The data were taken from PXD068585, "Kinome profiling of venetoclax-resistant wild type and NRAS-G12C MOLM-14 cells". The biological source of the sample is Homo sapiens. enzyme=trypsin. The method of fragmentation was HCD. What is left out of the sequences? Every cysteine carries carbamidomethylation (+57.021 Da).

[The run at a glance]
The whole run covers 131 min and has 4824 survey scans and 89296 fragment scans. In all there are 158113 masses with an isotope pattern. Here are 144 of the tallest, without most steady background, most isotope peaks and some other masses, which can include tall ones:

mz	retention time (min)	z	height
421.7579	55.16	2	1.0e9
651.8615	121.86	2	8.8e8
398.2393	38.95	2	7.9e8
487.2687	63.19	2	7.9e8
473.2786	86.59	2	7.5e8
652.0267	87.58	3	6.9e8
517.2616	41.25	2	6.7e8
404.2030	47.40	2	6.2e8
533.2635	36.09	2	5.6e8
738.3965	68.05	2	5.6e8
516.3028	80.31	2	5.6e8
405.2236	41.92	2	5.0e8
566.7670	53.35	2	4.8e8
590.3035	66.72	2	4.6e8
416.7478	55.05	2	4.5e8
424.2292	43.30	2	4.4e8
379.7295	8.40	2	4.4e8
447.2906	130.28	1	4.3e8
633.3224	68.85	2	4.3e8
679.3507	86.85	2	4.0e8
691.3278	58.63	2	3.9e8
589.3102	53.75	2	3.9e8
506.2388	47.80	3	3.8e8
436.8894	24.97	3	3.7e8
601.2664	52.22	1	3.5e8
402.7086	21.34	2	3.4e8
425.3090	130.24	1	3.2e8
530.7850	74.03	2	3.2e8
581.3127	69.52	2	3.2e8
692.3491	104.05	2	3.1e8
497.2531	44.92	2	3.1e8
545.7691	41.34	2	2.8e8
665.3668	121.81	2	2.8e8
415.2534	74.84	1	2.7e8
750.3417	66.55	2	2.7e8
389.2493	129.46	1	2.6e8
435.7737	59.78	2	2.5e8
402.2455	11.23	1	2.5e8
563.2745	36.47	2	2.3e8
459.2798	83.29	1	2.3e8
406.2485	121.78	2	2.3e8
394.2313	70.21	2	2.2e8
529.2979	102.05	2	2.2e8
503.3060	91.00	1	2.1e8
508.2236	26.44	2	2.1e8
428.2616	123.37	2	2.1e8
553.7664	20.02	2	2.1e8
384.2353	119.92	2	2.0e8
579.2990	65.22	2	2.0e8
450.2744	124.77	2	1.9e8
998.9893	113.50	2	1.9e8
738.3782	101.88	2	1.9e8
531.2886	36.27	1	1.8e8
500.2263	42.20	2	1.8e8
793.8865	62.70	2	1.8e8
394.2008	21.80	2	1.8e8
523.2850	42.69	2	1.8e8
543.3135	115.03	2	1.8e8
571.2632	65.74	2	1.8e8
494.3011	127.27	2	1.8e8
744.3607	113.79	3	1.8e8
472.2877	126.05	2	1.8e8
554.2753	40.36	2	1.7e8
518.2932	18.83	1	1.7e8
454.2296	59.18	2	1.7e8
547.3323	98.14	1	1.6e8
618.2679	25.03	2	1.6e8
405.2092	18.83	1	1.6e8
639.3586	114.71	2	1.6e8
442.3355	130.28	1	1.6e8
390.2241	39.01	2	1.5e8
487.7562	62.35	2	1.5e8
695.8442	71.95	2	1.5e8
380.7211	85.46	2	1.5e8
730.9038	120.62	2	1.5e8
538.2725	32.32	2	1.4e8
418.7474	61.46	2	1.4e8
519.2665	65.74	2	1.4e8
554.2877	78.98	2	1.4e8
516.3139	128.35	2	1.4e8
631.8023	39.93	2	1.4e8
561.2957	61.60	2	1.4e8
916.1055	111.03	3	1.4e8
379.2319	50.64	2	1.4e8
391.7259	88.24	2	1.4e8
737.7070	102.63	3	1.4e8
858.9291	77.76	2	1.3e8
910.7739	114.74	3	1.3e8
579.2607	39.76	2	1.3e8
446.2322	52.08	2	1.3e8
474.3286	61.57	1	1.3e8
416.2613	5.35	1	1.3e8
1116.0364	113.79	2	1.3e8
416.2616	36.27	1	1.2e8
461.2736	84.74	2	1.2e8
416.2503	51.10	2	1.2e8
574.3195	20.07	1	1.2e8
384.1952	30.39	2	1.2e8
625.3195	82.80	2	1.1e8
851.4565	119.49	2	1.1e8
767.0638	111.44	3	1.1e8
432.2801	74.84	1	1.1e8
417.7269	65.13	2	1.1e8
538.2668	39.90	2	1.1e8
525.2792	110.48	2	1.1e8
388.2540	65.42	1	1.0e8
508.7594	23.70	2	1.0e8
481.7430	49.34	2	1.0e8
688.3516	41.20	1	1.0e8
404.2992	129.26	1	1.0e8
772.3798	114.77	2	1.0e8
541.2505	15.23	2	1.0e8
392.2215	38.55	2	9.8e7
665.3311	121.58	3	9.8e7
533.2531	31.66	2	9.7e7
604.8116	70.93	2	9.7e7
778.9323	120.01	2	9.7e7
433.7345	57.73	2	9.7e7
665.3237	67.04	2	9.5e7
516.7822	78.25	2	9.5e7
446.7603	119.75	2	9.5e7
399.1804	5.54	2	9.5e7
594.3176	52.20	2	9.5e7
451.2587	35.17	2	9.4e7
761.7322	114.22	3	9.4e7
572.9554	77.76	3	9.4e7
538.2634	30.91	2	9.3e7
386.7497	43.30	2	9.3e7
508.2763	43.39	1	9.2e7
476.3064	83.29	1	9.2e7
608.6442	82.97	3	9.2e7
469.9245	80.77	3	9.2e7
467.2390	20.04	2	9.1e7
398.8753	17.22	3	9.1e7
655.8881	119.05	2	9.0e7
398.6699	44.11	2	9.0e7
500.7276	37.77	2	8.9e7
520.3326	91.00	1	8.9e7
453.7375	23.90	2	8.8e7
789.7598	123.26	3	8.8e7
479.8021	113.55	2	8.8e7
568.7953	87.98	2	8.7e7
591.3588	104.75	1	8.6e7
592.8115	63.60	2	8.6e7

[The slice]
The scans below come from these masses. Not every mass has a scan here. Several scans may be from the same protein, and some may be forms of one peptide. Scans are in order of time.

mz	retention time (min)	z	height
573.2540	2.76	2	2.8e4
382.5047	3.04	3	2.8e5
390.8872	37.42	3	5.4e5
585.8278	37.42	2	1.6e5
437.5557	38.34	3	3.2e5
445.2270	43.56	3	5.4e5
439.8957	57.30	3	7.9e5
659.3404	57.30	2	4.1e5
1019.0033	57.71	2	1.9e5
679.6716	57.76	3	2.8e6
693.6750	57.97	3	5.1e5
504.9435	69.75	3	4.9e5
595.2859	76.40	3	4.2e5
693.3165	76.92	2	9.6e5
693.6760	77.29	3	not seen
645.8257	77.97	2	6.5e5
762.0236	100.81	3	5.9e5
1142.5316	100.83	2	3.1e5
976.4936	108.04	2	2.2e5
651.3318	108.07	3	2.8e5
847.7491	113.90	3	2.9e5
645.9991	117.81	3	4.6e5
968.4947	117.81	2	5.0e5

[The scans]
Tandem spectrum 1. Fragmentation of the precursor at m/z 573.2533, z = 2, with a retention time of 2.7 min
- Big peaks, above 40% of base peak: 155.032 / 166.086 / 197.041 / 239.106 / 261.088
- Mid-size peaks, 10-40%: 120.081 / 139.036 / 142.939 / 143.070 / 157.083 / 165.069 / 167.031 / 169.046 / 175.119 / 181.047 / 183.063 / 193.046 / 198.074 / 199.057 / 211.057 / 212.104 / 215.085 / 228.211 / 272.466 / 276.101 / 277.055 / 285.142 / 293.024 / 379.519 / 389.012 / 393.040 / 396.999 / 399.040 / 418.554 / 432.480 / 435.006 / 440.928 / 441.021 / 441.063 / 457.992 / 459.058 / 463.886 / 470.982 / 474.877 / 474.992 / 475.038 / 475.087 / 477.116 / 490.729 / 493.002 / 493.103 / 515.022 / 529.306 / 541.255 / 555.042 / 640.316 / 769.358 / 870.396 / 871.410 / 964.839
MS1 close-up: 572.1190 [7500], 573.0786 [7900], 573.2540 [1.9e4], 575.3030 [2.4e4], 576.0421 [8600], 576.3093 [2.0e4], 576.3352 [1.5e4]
Proposed peptide: M[+15.9949]QTEAQHER
How sure: 90%
Not ruled out: n/a
Source protein: Serine/threonine-protein kinase TAO3 (TAOK3, Q9H2K8)
Fragment ions: 175.119 (y1), 285.142 (y4++), 640.316 (y5), 769.358 (y6), 276.101 (b2), 490.729 (y8-H2O++), 212.104 (b2-CH4SO), 541.255 (parent-CH4SO++)

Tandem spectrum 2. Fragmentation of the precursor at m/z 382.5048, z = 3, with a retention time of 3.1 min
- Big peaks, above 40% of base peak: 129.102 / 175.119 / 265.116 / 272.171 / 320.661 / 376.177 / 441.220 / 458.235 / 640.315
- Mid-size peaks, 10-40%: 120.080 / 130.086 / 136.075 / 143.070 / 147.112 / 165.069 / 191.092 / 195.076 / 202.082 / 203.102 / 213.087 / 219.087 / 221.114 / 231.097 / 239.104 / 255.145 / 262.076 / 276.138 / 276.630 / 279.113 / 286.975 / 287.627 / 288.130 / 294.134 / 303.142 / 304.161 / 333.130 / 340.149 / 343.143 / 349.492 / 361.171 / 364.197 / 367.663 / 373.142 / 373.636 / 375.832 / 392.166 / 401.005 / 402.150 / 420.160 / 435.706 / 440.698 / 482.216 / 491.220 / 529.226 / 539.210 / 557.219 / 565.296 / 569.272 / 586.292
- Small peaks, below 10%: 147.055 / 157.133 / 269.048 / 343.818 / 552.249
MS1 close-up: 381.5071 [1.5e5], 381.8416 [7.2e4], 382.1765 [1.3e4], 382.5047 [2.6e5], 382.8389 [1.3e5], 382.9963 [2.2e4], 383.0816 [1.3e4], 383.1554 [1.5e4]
Proposed peptide: M[+15.9949]QTEAQHER
How sure: 99%
Not ruled out: n/a
Source protein: Serine/threonine-protein kinase TAO3 (TAOK3, Q9H2K8)
Fragment ions: 175.119 (y1), 304.161 (y2), 441.220 (y3), 221.114 (y3++), 640.315 (y5), 320.661 (y5++), 435.706 (y7++), 552.249 (y4-NH3), 276.138 (y4-H2O++), 276.630 (y4-NH3++), 376.177 (y6-H2O++), 491.220 (y8-NH3++), 361.171 (parent-CH4SO+++)

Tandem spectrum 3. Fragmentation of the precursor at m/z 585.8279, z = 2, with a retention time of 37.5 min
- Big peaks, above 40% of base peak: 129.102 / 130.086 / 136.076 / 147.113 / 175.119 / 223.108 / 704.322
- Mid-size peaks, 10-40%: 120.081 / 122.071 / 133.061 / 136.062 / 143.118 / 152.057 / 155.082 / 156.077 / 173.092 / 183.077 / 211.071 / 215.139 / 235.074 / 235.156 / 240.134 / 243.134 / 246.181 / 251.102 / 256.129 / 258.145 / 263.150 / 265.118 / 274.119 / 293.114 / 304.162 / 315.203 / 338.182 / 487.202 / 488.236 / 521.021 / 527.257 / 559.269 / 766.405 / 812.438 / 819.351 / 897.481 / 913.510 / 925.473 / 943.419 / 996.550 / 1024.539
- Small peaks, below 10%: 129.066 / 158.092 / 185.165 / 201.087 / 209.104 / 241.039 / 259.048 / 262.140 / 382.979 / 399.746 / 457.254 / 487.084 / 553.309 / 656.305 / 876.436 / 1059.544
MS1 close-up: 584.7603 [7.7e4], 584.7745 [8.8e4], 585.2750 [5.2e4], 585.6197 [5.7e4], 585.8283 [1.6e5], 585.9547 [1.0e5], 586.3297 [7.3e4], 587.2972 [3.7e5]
Proposed peptide: GSLDERPVAVK
How sure: 90%
Not ruled out: n/a
Source protein: Bone morphogenetic protein receptor type-2 (BMPR2, Q13873)
Fragment ions: 147.113 (y1), 246.181 (y2), 399.746 (y7++), 913.510 (y8), 457.254 (y8++), 258.145 (b3), 925.473 (b9), 1024.539 (b10), 129.102 (y1-H2O), 130.086 (y1-NH3), 240.134 (b3-H2O), 897.481 (a9), 996.550 (a10)

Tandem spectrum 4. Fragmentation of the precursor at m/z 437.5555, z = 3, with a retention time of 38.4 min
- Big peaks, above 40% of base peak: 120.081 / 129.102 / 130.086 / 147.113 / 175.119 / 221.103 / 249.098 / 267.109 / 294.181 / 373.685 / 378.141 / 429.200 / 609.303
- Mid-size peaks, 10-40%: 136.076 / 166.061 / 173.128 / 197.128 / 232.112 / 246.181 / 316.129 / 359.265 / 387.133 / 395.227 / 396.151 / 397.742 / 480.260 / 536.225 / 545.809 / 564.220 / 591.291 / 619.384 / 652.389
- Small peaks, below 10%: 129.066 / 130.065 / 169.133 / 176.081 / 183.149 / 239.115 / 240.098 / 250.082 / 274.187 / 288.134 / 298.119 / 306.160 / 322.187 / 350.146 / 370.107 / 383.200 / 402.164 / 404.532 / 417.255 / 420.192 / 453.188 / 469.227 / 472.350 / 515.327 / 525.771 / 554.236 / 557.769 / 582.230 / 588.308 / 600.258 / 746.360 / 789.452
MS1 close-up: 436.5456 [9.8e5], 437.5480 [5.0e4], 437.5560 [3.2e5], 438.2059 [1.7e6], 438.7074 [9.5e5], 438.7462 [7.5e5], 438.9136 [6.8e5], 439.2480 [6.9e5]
Proposed peptide: VPLM[+15.9949]EHDNIAR
How sure: 90%
Not ruled out: n/a
Source protein: Bone morphogenetic protein receptor type-2 (BMPR2, Q13873)
Fragment ions: 175.119 (y1), 588.308 (y5), 557.769 (y9++), 404.532 (y10+++), 197.128 (b2), 525.771 (y9-CH4SO++), 169.133 (a2)

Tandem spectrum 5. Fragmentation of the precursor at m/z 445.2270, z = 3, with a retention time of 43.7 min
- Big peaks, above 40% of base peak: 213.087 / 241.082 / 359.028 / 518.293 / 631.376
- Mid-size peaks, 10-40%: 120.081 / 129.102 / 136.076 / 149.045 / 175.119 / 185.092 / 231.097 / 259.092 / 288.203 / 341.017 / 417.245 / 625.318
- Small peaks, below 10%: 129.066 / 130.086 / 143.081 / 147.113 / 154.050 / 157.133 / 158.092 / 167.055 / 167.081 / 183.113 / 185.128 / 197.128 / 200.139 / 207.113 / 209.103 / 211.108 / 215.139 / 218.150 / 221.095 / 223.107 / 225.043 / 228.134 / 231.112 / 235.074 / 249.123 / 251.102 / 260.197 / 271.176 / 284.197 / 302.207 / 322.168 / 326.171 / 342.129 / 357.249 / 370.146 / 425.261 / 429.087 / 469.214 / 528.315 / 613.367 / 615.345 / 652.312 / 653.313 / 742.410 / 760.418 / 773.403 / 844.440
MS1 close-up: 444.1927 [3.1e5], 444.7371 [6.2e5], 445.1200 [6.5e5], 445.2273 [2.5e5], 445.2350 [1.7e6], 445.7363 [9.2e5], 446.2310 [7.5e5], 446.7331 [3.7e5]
Proposed peptide: SM[+15.9949]IAAAGYQHIR
How sure: 90%
Not ruled out: n/a
Source protein: Target of rapamycin complex subunit LST8 (MLST8, Q9BVC4)
Fragment ions: 175.119 (y1), 288.203 (y2), 425.261 (y3), 773.403 (y6), 844.440 (y7), 235.074 (b2), 158.092 (y1-NH3), 271.176 (y2-NH3), 136.076 (Y immonium)

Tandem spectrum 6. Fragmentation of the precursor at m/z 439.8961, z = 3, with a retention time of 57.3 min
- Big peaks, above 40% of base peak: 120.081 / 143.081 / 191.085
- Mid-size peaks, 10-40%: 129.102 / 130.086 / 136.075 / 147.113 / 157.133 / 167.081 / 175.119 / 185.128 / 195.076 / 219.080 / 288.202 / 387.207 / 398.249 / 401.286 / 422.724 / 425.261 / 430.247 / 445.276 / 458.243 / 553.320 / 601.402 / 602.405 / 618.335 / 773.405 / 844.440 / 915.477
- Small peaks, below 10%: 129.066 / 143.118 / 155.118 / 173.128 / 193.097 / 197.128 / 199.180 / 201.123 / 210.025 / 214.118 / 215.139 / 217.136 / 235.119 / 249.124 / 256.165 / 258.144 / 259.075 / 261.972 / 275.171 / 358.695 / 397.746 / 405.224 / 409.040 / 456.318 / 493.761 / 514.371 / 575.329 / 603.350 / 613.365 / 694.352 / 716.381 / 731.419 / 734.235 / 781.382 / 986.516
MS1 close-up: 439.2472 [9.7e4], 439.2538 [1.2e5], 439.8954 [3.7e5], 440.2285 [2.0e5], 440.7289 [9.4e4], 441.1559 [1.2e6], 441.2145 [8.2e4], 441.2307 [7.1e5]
Compared with scan 5, the neutral mass is about 15.99 Da lighter. Shared peaks include scan 5's y1, y2, y3, y6 and y7. Moved by the same mass: that scan's b2 to 219.080.
Proposed peptide: SMIAAAGYQHIR
How sure: 99%
Not ruled out: n/a
Source protein: Target of rapamycin complex subunit LST8 (MLST8, Q9BVC4)
Fragment ions: 175.119 (y1), 288.202 (y2), 425.261 (y3), 553.320 (y4), 716.381 (y5), 358.695 (y5++), 773.405 (y6), 387.207 (y6++), 844.440 (y7), 422.724 (y7++), 915.477 (y8), 458.243 (y8++), 986.516 (y9), 493.761 (y9++), 219.080 (b2), 191.085 (a2), 214.118 (int AAA), 256.165 (int IAA), 136.075 (Y immonium)

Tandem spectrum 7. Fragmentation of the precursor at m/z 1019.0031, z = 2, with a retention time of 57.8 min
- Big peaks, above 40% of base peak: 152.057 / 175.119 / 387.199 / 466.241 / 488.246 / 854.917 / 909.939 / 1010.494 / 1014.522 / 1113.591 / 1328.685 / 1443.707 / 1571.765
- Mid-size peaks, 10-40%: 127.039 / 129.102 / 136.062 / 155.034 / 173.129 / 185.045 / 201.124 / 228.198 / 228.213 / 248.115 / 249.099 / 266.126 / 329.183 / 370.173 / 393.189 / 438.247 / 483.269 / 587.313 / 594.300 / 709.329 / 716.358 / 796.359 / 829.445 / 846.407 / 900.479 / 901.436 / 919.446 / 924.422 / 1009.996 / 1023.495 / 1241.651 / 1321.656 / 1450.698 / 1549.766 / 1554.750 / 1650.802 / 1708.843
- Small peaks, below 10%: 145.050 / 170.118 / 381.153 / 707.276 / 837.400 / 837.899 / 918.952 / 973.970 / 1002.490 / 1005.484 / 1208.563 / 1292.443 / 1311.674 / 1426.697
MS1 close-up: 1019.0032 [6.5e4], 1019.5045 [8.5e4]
Proposed peptide: TVQHQDSQVNALEVTPDR
How sure: 99%
Not ruled out: n/a
Source protein: Target of rapamycin complex subunit LST8 (MLST8, Q9BVC4)
Fragment ions: 175.119 (y1), 387.199 (y3), 488.246 (y4), 587.313 (y5), 716.358 (y6), 829.445 (y7), 900.479 (y8), 1014.522 (y9), 1113.591 (y10), 1241.651 (y11), 1328.685 (y12), 1443.707 (y13), 1571.765 (y14), 854.917 (y15++), 918.952 (y16++), 201.124 (b2), 329.183 (b3), 466.241 (b4), 594.300 (b5), 709.329 (b6), 796.359 (b7), 924.422 (b8), 1023.495 (b9), 1208.563 (b11), 1321.656 (b12), 1450.698 (b13), 1549.766 (b14), 1650.802 (b15), 370.173 (y3-NH3), 1554.750 (y14-NH3), 846.407 (y15-NH3++), 909.939 (y16-H2O++), 1005.484 (b9-H2O), 173.129 (a2), 438.247 (a4), 1009.996 (parent-H2O++), 1010.494 (parent-NH3++), 266.126 (int QH), 381.153 (int HQD), 919.446 (y16++ 13C)

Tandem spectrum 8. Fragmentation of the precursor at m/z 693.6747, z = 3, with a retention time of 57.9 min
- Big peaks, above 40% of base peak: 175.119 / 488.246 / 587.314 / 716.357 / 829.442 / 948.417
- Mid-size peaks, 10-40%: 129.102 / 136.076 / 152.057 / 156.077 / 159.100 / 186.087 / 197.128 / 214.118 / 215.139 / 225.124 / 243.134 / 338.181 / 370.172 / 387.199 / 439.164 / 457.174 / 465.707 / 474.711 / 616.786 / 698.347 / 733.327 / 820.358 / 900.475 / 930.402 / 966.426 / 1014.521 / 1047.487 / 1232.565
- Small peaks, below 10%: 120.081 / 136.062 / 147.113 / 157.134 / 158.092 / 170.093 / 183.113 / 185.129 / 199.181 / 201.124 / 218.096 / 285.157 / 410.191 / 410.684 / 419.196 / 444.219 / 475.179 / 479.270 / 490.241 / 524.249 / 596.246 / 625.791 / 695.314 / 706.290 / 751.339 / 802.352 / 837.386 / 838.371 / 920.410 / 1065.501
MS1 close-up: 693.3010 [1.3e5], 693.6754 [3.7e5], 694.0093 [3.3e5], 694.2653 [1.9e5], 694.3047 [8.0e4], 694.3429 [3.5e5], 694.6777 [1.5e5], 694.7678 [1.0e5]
Relative to scan 7, the neutral mass is about 42.01 Da heavier. The peaks in common include scan 7's y1, y3, y4, y5, y6, y7, y8 and y9. Moved by the same mass: that scan's b2 to 243.134, b6 to 751.339, b7 to 838.371, b8 to 966.426, b9 to 1065.501.
Proposed peptide: [+42.0106]-TVQHQDSQVNALEVTPDR
How sure: 85%
Not ruled out: n/a
Source protein: Target of rapamycin complex subunit LST8 (MLST8, Q9BVC4)
Fragment ions: 175.119 (y1), 387.199 (y3), 488.246 (y4), 587.314 (y5), 716.357 (y6), 829.442 (y7), 900.475 (y8), 1014.521 (y9), 243.134 (b2), 751.339 (b6), 838.371 (b7), 966.426 (b8), 1065.501 (b9), 625.791 (b11++), 158.092 (y1-NH3), 370.172 (y3-NH3), 285.157 (y5-H2O++), 698.347 (y6-H2O), 225.124 (b2-H2O), 490.241 (b4-H2O), 733.327 (b6-H2O), 820.358 (b7-H2O), 410.684 (b7-H2O++), 948.417 (b8-H2O), 474.711 (b8-H2O++), 1047.487 (b9-H2O), 524.249 (b9-H2O++), 1232.565 (b11-H2O), 616.786 (b11-H2O++), 215.139 (a2), 157.134 (int AL-CO), 183.113 (int VT-H2O), 185.129 (int AL), 186.087 (int NA), 201.124 (int VT), 214.118 (int VN)

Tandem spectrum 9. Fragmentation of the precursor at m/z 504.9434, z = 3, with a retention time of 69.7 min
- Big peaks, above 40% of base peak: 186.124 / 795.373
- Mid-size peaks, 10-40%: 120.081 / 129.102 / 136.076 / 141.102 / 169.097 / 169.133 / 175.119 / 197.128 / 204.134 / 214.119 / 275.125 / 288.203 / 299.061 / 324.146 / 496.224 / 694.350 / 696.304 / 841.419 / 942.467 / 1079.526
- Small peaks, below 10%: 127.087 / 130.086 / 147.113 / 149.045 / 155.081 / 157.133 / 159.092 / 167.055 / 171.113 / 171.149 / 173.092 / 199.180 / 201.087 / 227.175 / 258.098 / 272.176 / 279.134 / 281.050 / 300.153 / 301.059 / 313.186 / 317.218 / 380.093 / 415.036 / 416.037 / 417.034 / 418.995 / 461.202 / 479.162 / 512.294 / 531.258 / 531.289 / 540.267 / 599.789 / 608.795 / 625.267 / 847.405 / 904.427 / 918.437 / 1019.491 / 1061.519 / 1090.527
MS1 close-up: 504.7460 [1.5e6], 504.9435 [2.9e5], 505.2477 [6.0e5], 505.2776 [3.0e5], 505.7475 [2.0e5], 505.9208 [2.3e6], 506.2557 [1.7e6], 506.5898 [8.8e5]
Proposed peptide: PVILATAGYDHTVR
How sure: 90%
Not ruled out: n/a
Source protein: Target of rapamycin complex subunit LST8 (MLST8, Q9BVC4)
Fragment ions: 175.119 (y1), 512.294 (y4), 847.405 (y7), 918.437 (y8), 1019.491 (y9), 1090.527 (y10), 197.128 (b2), 169.133 (a2), 136.076 (Y immonium)

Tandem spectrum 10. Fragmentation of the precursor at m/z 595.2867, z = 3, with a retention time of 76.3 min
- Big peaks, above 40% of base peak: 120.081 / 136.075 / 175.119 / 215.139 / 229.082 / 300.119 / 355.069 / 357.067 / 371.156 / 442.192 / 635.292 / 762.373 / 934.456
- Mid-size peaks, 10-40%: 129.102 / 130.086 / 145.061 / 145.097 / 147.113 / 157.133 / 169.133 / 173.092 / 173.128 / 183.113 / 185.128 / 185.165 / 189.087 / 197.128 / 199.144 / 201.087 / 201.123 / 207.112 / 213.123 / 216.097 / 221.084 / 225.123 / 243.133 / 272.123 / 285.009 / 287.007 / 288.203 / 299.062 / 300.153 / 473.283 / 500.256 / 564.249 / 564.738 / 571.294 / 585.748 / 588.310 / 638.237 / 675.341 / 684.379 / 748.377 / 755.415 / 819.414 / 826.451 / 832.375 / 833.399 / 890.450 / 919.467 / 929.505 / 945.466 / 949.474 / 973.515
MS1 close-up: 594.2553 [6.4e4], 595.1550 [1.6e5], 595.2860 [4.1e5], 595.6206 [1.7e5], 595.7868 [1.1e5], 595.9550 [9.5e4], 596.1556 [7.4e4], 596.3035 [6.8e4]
Proposed peptide: SGDSQYIVTASSDNLAR
How sure: 99%
Not ruled out: n/a
Source protein: Target of rapamycin complex subunit LST8 (MLST8, Q9BVC4)
Fragment ions: 175.119 (y1), 473.283 (y4), 588.310 (y5), 675.341 (y6), 762.373 (y7), 934.456 (y9), 145.061 (b2), 638.237 (b6), 832.375 (b8-H2O), 136.075 (Y immonium)

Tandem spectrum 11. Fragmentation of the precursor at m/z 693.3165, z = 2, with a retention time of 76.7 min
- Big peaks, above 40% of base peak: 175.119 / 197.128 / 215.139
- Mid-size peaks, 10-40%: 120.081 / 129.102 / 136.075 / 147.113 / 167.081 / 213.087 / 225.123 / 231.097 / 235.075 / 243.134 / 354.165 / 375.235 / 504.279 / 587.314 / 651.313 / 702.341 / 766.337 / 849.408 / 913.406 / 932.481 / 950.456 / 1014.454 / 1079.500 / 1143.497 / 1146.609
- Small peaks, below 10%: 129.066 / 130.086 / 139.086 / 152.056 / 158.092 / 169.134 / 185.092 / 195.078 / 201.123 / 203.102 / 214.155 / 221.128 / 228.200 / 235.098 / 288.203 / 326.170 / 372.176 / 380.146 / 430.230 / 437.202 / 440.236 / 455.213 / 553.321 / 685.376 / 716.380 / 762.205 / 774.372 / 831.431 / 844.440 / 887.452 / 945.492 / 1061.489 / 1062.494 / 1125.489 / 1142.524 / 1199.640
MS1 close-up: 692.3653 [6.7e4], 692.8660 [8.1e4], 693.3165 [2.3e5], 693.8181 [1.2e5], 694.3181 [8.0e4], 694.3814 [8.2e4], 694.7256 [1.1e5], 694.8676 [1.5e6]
Proposed peptide: EIETFDM[+15.9949]ESLR
How sure: 99%
Not ruled out: n/a
Source protein: Serine/threonine-protein kinase TAO3 (TAOK3, Q9H2K8)
Fragment ions: 175.119 (y1), 288.203 (y2), 375.235 (y3), 504.279 (y4), 651.313 (y5), 766.337 (y6), 913.406 (y7), 1014.454 (y8), 1143.497 (y9), 243.134 (b2), 372.176 (b3), 158.092 (y1-NH3), 587.314 (y5-CH4SO), 702.341 (y6-CH4SO), 849.408 (y7-CH4SO), 950.456 (y8-CH4SO), 1079.500 (y9-CH4SO), 1125.489 (y9-H2O), 225.123 (b2-H2O), 354.165 (b3-H2O), 455.213 (b4-H2O), 215.139 (a2), 201.123 (int SL), 203.102 (int ET-CO), 213.087 (int ET-H2O), 231.097 (int ET), 120.081 (F immonium)

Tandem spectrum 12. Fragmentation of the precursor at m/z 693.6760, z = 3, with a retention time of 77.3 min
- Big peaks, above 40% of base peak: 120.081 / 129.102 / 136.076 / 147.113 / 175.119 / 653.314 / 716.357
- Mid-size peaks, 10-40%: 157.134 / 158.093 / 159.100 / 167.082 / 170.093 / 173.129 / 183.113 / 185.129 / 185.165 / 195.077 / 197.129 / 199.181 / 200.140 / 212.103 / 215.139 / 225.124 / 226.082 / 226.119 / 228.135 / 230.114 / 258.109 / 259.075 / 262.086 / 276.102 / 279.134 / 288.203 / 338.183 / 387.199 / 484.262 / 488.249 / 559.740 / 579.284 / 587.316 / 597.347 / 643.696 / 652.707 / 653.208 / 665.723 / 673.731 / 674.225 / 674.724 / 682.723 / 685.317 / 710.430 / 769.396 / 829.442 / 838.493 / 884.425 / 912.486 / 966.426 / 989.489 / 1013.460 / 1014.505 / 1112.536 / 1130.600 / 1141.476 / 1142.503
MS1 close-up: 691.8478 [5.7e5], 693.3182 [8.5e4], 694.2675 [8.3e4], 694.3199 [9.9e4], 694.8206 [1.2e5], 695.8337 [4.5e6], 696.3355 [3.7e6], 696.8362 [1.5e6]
Proposed peptide: [+42.0106]-TVQHQDSQVNALEVTPDR
How sure: 35%
Not ruled out: n/a
Source protein: Target of rapamycin complex subunit LST8 (MLST8, Q9BVC4), if the peptide is right
Fragment ions: 175.119 (y1), 387.199 (y3), 488.249 (y4), 587.316 (y5), 716.357 (y6), 829.442 (y7), 966.426 (b8), 158.093 (y1-NH3), 225.124 (b2-H2O), 215.139 (a2)

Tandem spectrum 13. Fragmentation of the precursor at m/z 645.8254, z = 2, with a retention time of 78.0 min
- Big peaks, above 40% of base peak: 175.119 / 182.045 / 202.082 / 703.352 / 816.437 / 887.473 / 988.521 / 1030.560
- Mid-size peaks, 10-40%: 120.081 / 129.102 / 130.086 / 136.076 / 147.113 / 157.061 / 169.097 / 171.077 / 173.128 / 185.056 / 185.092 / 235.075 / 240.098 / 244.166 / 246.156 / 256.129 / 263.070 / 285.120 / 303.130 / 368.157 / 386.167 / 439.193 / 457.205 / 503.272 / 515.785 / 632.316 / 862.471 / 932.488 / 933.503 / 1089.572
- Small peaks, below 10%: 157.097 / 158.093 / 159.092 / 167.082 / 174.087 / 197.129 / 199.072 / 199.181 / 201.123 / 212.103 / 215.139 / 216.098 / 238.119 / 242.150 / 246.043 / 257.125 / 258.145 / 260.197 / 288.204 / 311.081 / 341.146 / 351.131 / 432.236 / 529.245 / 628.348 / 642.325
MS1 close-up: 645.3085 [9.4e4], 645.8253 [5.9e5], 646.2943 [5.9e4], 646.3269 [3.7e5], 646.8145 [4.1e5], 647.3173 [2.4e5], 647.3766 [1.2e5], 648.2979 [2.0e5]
Proposed peptide: no reliable match

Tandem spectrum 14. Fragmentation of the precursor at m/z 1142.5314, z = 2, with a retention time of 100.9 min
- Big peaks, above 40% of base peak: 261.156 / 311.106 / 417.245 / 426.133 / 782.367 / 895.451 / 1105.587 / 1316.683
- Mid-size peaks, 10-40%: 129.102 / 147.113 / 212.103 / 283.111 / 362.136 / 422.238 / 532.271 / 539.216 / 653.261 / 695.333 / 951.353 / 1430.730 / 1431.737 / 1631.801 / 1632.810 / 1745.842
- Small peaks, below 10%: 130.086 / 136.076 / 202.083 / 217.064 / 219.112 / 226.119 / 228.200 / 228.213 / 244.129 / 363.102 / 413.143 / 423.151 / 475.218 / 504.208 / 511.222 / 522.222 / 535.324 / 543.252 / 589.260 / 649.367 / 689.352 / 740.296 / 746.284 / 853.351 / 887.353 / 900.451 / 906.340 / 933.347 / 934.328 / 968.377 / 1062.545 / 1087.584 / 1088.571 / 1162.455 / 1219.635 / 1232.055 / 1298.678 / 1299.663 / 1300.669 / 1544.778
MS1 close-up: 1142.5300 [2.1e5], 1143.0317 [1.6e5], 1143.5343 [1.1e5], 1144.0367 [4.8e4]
Proposed peptide: M[+15.9949]YDLNSNNPNPIISYDGVNK
How sure: 99%
Not ruled out: n/a
Source protein: Target of rapamycin complex subunit LST8 (MLST8, Q9BVC4)
Fragment ions: 147.113 (y1), 261.156 (y2), 417.245 (y4), 532.271 (y5), 695.333 (y6), 782.367 (y7), 895.451 (y8), 1105.587 (y10), 1219.635 (y11), 1316.683 (y12), 1430.730 (y13), 1544.778 (y14), 1631.801 (y15), 1745.842 (y16), 311.106 (b2), 426.133 (b3), 539.216 (b4), 653.261 (b5), 740.296 (b6), 968.377 (b8), 129.102 (y1-H2O), 130.086 (y1-NH3), 244.129 (y2-NH3), 1087.584 (y10-H2O), 1088.571 (y10-NH3), 1298.678 (y12-H2O), 1299.663 (y12-NH3), 362.136 (b3-CH4SO), 475.218 (b4-CH4SO), 589.260 (b5-CH4SO), 951.353 (b8-NH3), 1162.455 (b10-NH3), 283.111 (a2), 511.222 (a4), 202.083 (int NS), 212.103 (int NP), 422.238 (int PNPI), 423.151 (int SYDG), 535.324 (int PNPII), 689.352 (int PIISYD), 136.076 (Y immonium), 1300.669 (y12-NH3 13C), 1431.737 (y13 13C), 1632.810 (y15 13C)

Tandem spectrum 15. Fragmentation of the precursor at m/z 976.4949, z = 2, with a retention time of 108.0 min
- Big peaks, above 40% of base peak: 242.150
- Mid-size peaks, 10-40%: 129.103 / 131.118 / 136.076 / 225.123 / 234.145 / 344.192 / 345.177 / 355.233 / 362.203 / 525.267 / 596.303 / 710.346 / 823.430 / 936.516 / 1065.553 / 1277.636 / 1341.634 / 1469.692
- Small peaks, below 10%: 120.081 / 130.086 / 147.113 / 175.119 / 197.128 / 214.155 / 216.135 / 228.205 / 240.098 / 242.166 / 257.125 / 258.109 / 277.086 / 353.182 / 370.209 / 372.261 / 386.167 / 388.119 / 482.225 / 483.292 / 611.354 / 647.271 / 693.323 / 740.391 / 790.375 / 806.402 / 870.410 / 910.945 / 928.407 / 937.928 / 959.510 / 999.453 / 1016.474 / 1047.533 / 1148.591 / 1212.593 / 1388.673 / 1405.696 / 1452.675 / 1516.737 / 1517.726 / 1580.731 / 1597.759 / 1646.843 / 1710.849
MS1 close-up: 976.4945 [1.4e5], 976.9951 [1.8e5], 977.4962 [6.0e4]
Proposed peptide: LQLQQEM[+15.9949]ELLNAYQSK
How sure: 99%
Not ruled out: n/a
Source protein: Serine/threonine-protein kinase TAO3 (TAOK3, Q9H2K8)
Fragment ions: 147.113 (y1), 234.145 (y2), 362.203 (y3), 525.267 (y4), 596.303 (y5), 710.346 (y6), 823.430 (y7), 936.516 (y8), 1065.553 (y9), 1212.593 (y10), 1341.634 (y11), 1469.692 (y12), 1597.759 (y13), 1710.849 (y14), 242.150 (b2), 355.233 (b3), 483.292 (b4), 611.354 (b5), 740.391 (b6), 1016.474 (b8), 129.103 (y1-H2O), 130.086 (y1-NH3), 216.135 (y2-H2O), 344.192 (y3-H2O), 345.177 (y3-NH3), 693.323 (y6-NH3), 806.402 (y7-NH3), 1148.591 (y10-CH4SO), 1277.636 (y11-CH4SO), 1405.696 (y12-CH4SO), 1452.675 (y12-NH3), 1580.731 (y13-NH3), 790.375 (y13-H2O++), 1646.843 (y14-CH4SO), 910.945 (y15-H2O++), 225.123 (b2-NH3), 870.410 (b7-NH3), 999.453 (b8-NH3), 214.155 (a2), 240.098 (int QE-H2O), 257.125 (int QQ), 258.109 (int QE), 277.086 (int EM[+15.9949]), 370.209 (int QLQ), 386.167 (int QQE), 136.076 (Y immonium)

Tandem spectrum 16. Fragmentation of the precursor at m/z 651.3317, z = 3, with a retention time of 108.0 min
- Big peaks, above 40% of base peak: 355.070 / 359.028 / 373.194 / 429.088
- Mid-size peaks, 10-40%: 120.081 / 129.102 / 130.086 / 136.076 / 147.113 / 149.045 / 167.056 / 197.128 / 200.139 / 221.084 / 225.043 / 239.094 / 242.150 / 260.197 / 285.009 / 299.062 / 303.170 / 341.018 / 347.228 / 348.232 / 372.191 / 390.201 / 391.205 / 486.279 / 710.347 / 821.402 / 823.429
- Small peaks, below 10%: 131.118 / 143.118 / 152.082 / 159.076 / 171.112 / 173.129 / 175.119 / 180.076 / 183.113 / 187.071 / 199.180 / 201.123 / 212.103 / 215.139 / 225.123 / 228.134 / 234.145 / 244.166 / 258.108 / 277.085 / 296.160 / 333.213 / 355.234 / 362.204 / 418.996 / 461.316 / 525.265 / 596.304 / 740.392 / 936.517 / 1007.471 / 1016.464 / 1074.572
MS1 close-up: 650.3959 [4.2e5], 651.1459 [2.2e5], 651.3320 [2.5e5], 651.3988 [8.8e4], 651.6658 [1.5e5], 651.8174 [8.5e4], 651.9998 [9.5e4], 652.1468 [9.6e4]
Same neutral mass as scan 15, in a different charge state and at about the same time. The peaks in common include that scan's y1, y2, y3, y4, y5, y6, y7 and y8.
Proposed peptide: LQLQQEM[+15.9949]ELLNAYQSK
How sure: 99%
Not ruled out: n/a
Source protein: Serine/threonine-protein kinase TAO3 (TAOK3, Q9H2K8)
Fragment ions: 147.113 (y1), 234.145 (y2), 362.204 (y3), 525.265 (y4), 596.304 (y5), 710.347 (y6), 823.429 (y7), 936.517 (y8), 242.150 (b2), 355.234 (b3), 740.392 (b6), 1016.464 (b8), 129.102 (y1-H2O), 130.086 (y1-NH3), 225.123 (b2-NH3), 136.076 (Y immonium)

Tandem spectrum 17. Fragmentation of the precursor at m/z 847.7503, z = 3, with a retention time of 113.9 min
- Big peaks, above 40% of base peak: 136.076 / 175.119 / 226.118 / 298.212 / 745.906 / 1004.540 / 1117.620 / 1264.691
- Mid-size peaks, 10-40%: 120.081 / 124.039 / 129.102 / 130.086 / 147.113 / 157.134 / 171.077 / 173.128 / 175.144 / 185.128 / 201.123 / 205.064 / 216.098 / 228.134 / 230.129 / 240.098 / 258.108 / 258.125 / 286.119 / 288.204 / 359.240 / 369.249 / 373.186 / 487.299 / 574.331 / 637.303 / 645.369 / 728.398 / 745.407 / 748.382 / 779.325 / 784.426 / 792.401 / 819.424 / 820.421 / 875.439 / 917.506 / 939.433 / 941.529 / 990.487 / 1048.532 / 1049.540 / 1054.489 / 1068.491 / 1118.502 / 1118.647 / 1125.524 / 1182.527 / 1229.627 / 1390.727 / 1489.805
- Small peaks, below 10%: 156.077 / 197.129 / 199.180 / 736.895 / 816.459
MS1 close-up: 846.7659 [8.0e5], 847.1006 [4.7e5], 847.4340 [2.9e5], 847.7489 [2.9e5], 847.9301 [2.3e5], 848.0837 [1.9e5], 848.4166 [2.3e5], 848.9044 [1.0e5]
Proposed peptide: LAILAEQYEQSINEM[+15.9949]M[+15.9949]ASQALR
How sure: 99%
Not ruled out: n/a
Source protein: Serine/threonine-protein kinase TAO3 (TAOK3, Q9H2K8)
Fragment ions: 175.119 (y1), 288.204 (y2), 359.240 (y3), 487.299 (y4), 574.331 (y5), 645.369 (y6), 792.401 (y7), 939.433 (y8), 1068.491 (y9), 1182.527 (y10), 185.128 (b2), 298.212 (b3), 875.439 (y8-CH4SO), 157.134 (a2), 369.249 (int AILA), 136.076 (Y immonium)

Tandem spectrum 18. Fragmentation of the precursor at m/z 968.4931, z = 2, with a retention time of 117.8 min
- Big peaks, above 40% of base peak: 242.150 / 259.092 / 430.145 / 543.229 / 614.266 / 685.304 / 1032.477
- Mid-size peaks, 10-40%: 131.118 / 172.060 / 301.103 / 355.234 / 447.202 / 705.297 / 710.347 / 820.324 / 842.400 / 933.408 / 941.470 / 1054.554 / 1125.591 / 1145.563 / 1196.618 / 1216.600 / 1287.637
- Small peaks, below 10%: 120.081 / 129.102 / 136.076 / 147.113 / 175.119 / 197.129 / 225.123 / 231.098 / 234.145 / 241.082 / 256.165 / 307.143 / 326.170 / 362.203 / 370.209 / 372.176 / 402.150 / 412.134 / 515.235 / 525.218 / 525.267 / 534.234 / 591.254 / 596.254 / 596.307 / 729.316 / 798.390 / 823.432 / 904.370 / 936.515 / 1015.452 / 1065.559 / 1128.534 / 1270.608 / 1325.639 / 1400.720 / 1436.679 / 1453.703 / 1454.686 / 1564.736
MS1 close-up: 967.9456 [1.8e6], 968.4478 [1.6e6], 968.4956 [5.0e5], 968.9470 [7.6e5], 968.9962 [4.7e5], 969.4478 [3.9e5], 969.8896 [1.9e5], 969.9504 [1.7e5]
Relative to scan 16, this peptide measures about 16.00 Da lighter. The peaks in common include scan 16's y1, y2, y3, y4, y5, y6, y7 and y8.
Proposed peptide: LQLQQEMELLNAYQSK
How sure: 99%
Not ruled out: n/a
Source protein: Serine/threonine-protein kinase TAO3 (TAOK3, Q9H2K8)
Fragment ions: 147.113 (y1), 234.145 (y2), 362.203 (y3), 525.267 (y4), 596.307 (y5), 710.347 (y6), 823.432 (y7), 936.515 (y8), 1065.559 (y9), 1325.639 (y11), 1453.703 (y12), 242.150 (b2), 355.234 (b3), 129.102 (y1-H2O), 1436.679 (y12-NH3), 1564.736 (y13-NH3), 225.123 (b2-NH3), 136.076 (Y immonium)

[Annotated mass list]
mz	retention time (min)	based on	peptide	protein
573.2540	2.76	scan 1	M[+15.9949]QTEAQHER	TAOK3
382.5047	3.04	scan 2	M[+15.9949]QTEAQHER	TAOK3
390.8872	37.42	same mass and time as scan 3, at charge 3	GSLDERPVAVK	BMPR2
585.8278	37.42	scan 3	GSLDERPVAVK	BMPR2
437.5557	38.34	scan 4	VPLM[+15.9949]EHDNIAR	BMPR2
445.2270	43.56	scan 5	SM[+15.9949]IAAAGYQHIR	MLST8
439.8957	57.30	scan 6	SMIAAAGYQHIR	MLST8
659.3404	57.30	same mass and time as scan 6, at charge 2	SMIAAAGYQHIR	MLST8
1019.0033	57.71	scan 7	TVQHQDSQVNALEVTPDR	MLST8
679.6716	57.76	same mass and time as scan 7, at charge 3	TVQHQDSQVNALEVTPDR	MLST8
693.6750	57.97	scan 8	[+42.0106]-TVQHQDSQVNALEVTPDR	MLST8
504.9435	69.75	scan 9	PVILATAGYDHTVR	MLST8
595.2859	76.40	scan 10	SGDSQYIVTASSDNLAR	MLST8
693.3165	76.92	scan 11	EIETFDM[+15.9949]ESLR	TAOK3
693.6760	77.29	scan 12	[+42.0106]-TVQHQDSQVNALEVTPDR (only a guess)	MLST8, if the peptide is right
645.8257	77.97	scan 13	no label	-
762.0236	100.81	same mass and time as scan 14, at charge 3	M[+15.9949]YDLNSNNPNPIISYDGVNK	MLST8
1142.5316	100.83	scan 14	M[+15.9949]YDLNSNNPNPIISYDGVNK	MLST8
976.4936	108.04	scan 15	LQLQQEM[+15.9949]ELLNAYQSK	TAOK3
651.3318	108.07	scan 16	LQLQQEM[+15.9949]ELLNAYQSK	TAOK3
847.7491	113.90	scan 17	LAILAEQYEQSINEM[+15.9949]M[+15.9949]ASQALR	TAOK3
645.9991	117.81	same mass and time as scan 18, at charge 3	LQLQQEMELLNAYQSK	TAOK3
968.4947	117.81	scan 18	LQLQQEMELLNAYQSK	TAOK3

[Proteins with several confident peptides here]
- Scans 1, 2, 11, 15, 16, 17 and 18: 4 peptides of Serine/threonine-protein kinase TAO3 (TAOK3, Q9H2K8). These scans cover residues 765-786, 800-815, 818-826 and 871-881 of its 898 residues.
- Scans 3 and 4: 2 peptides of Bone morphogenetic protein receptor type-2 (BMPR2, Q13873). These scans cover residues 220-230 and 249-259 of its 1038 residues.
- Scans 5, 6, 7, 8, 9, 10 and 14: 5 peptides of Target of rapamycin complex subunit LST8 (MLST8, Q9BVC4). These scans cover residues 12-25, 37-86 and 279-295 of its 326 residues. Scan 12 may belong here too.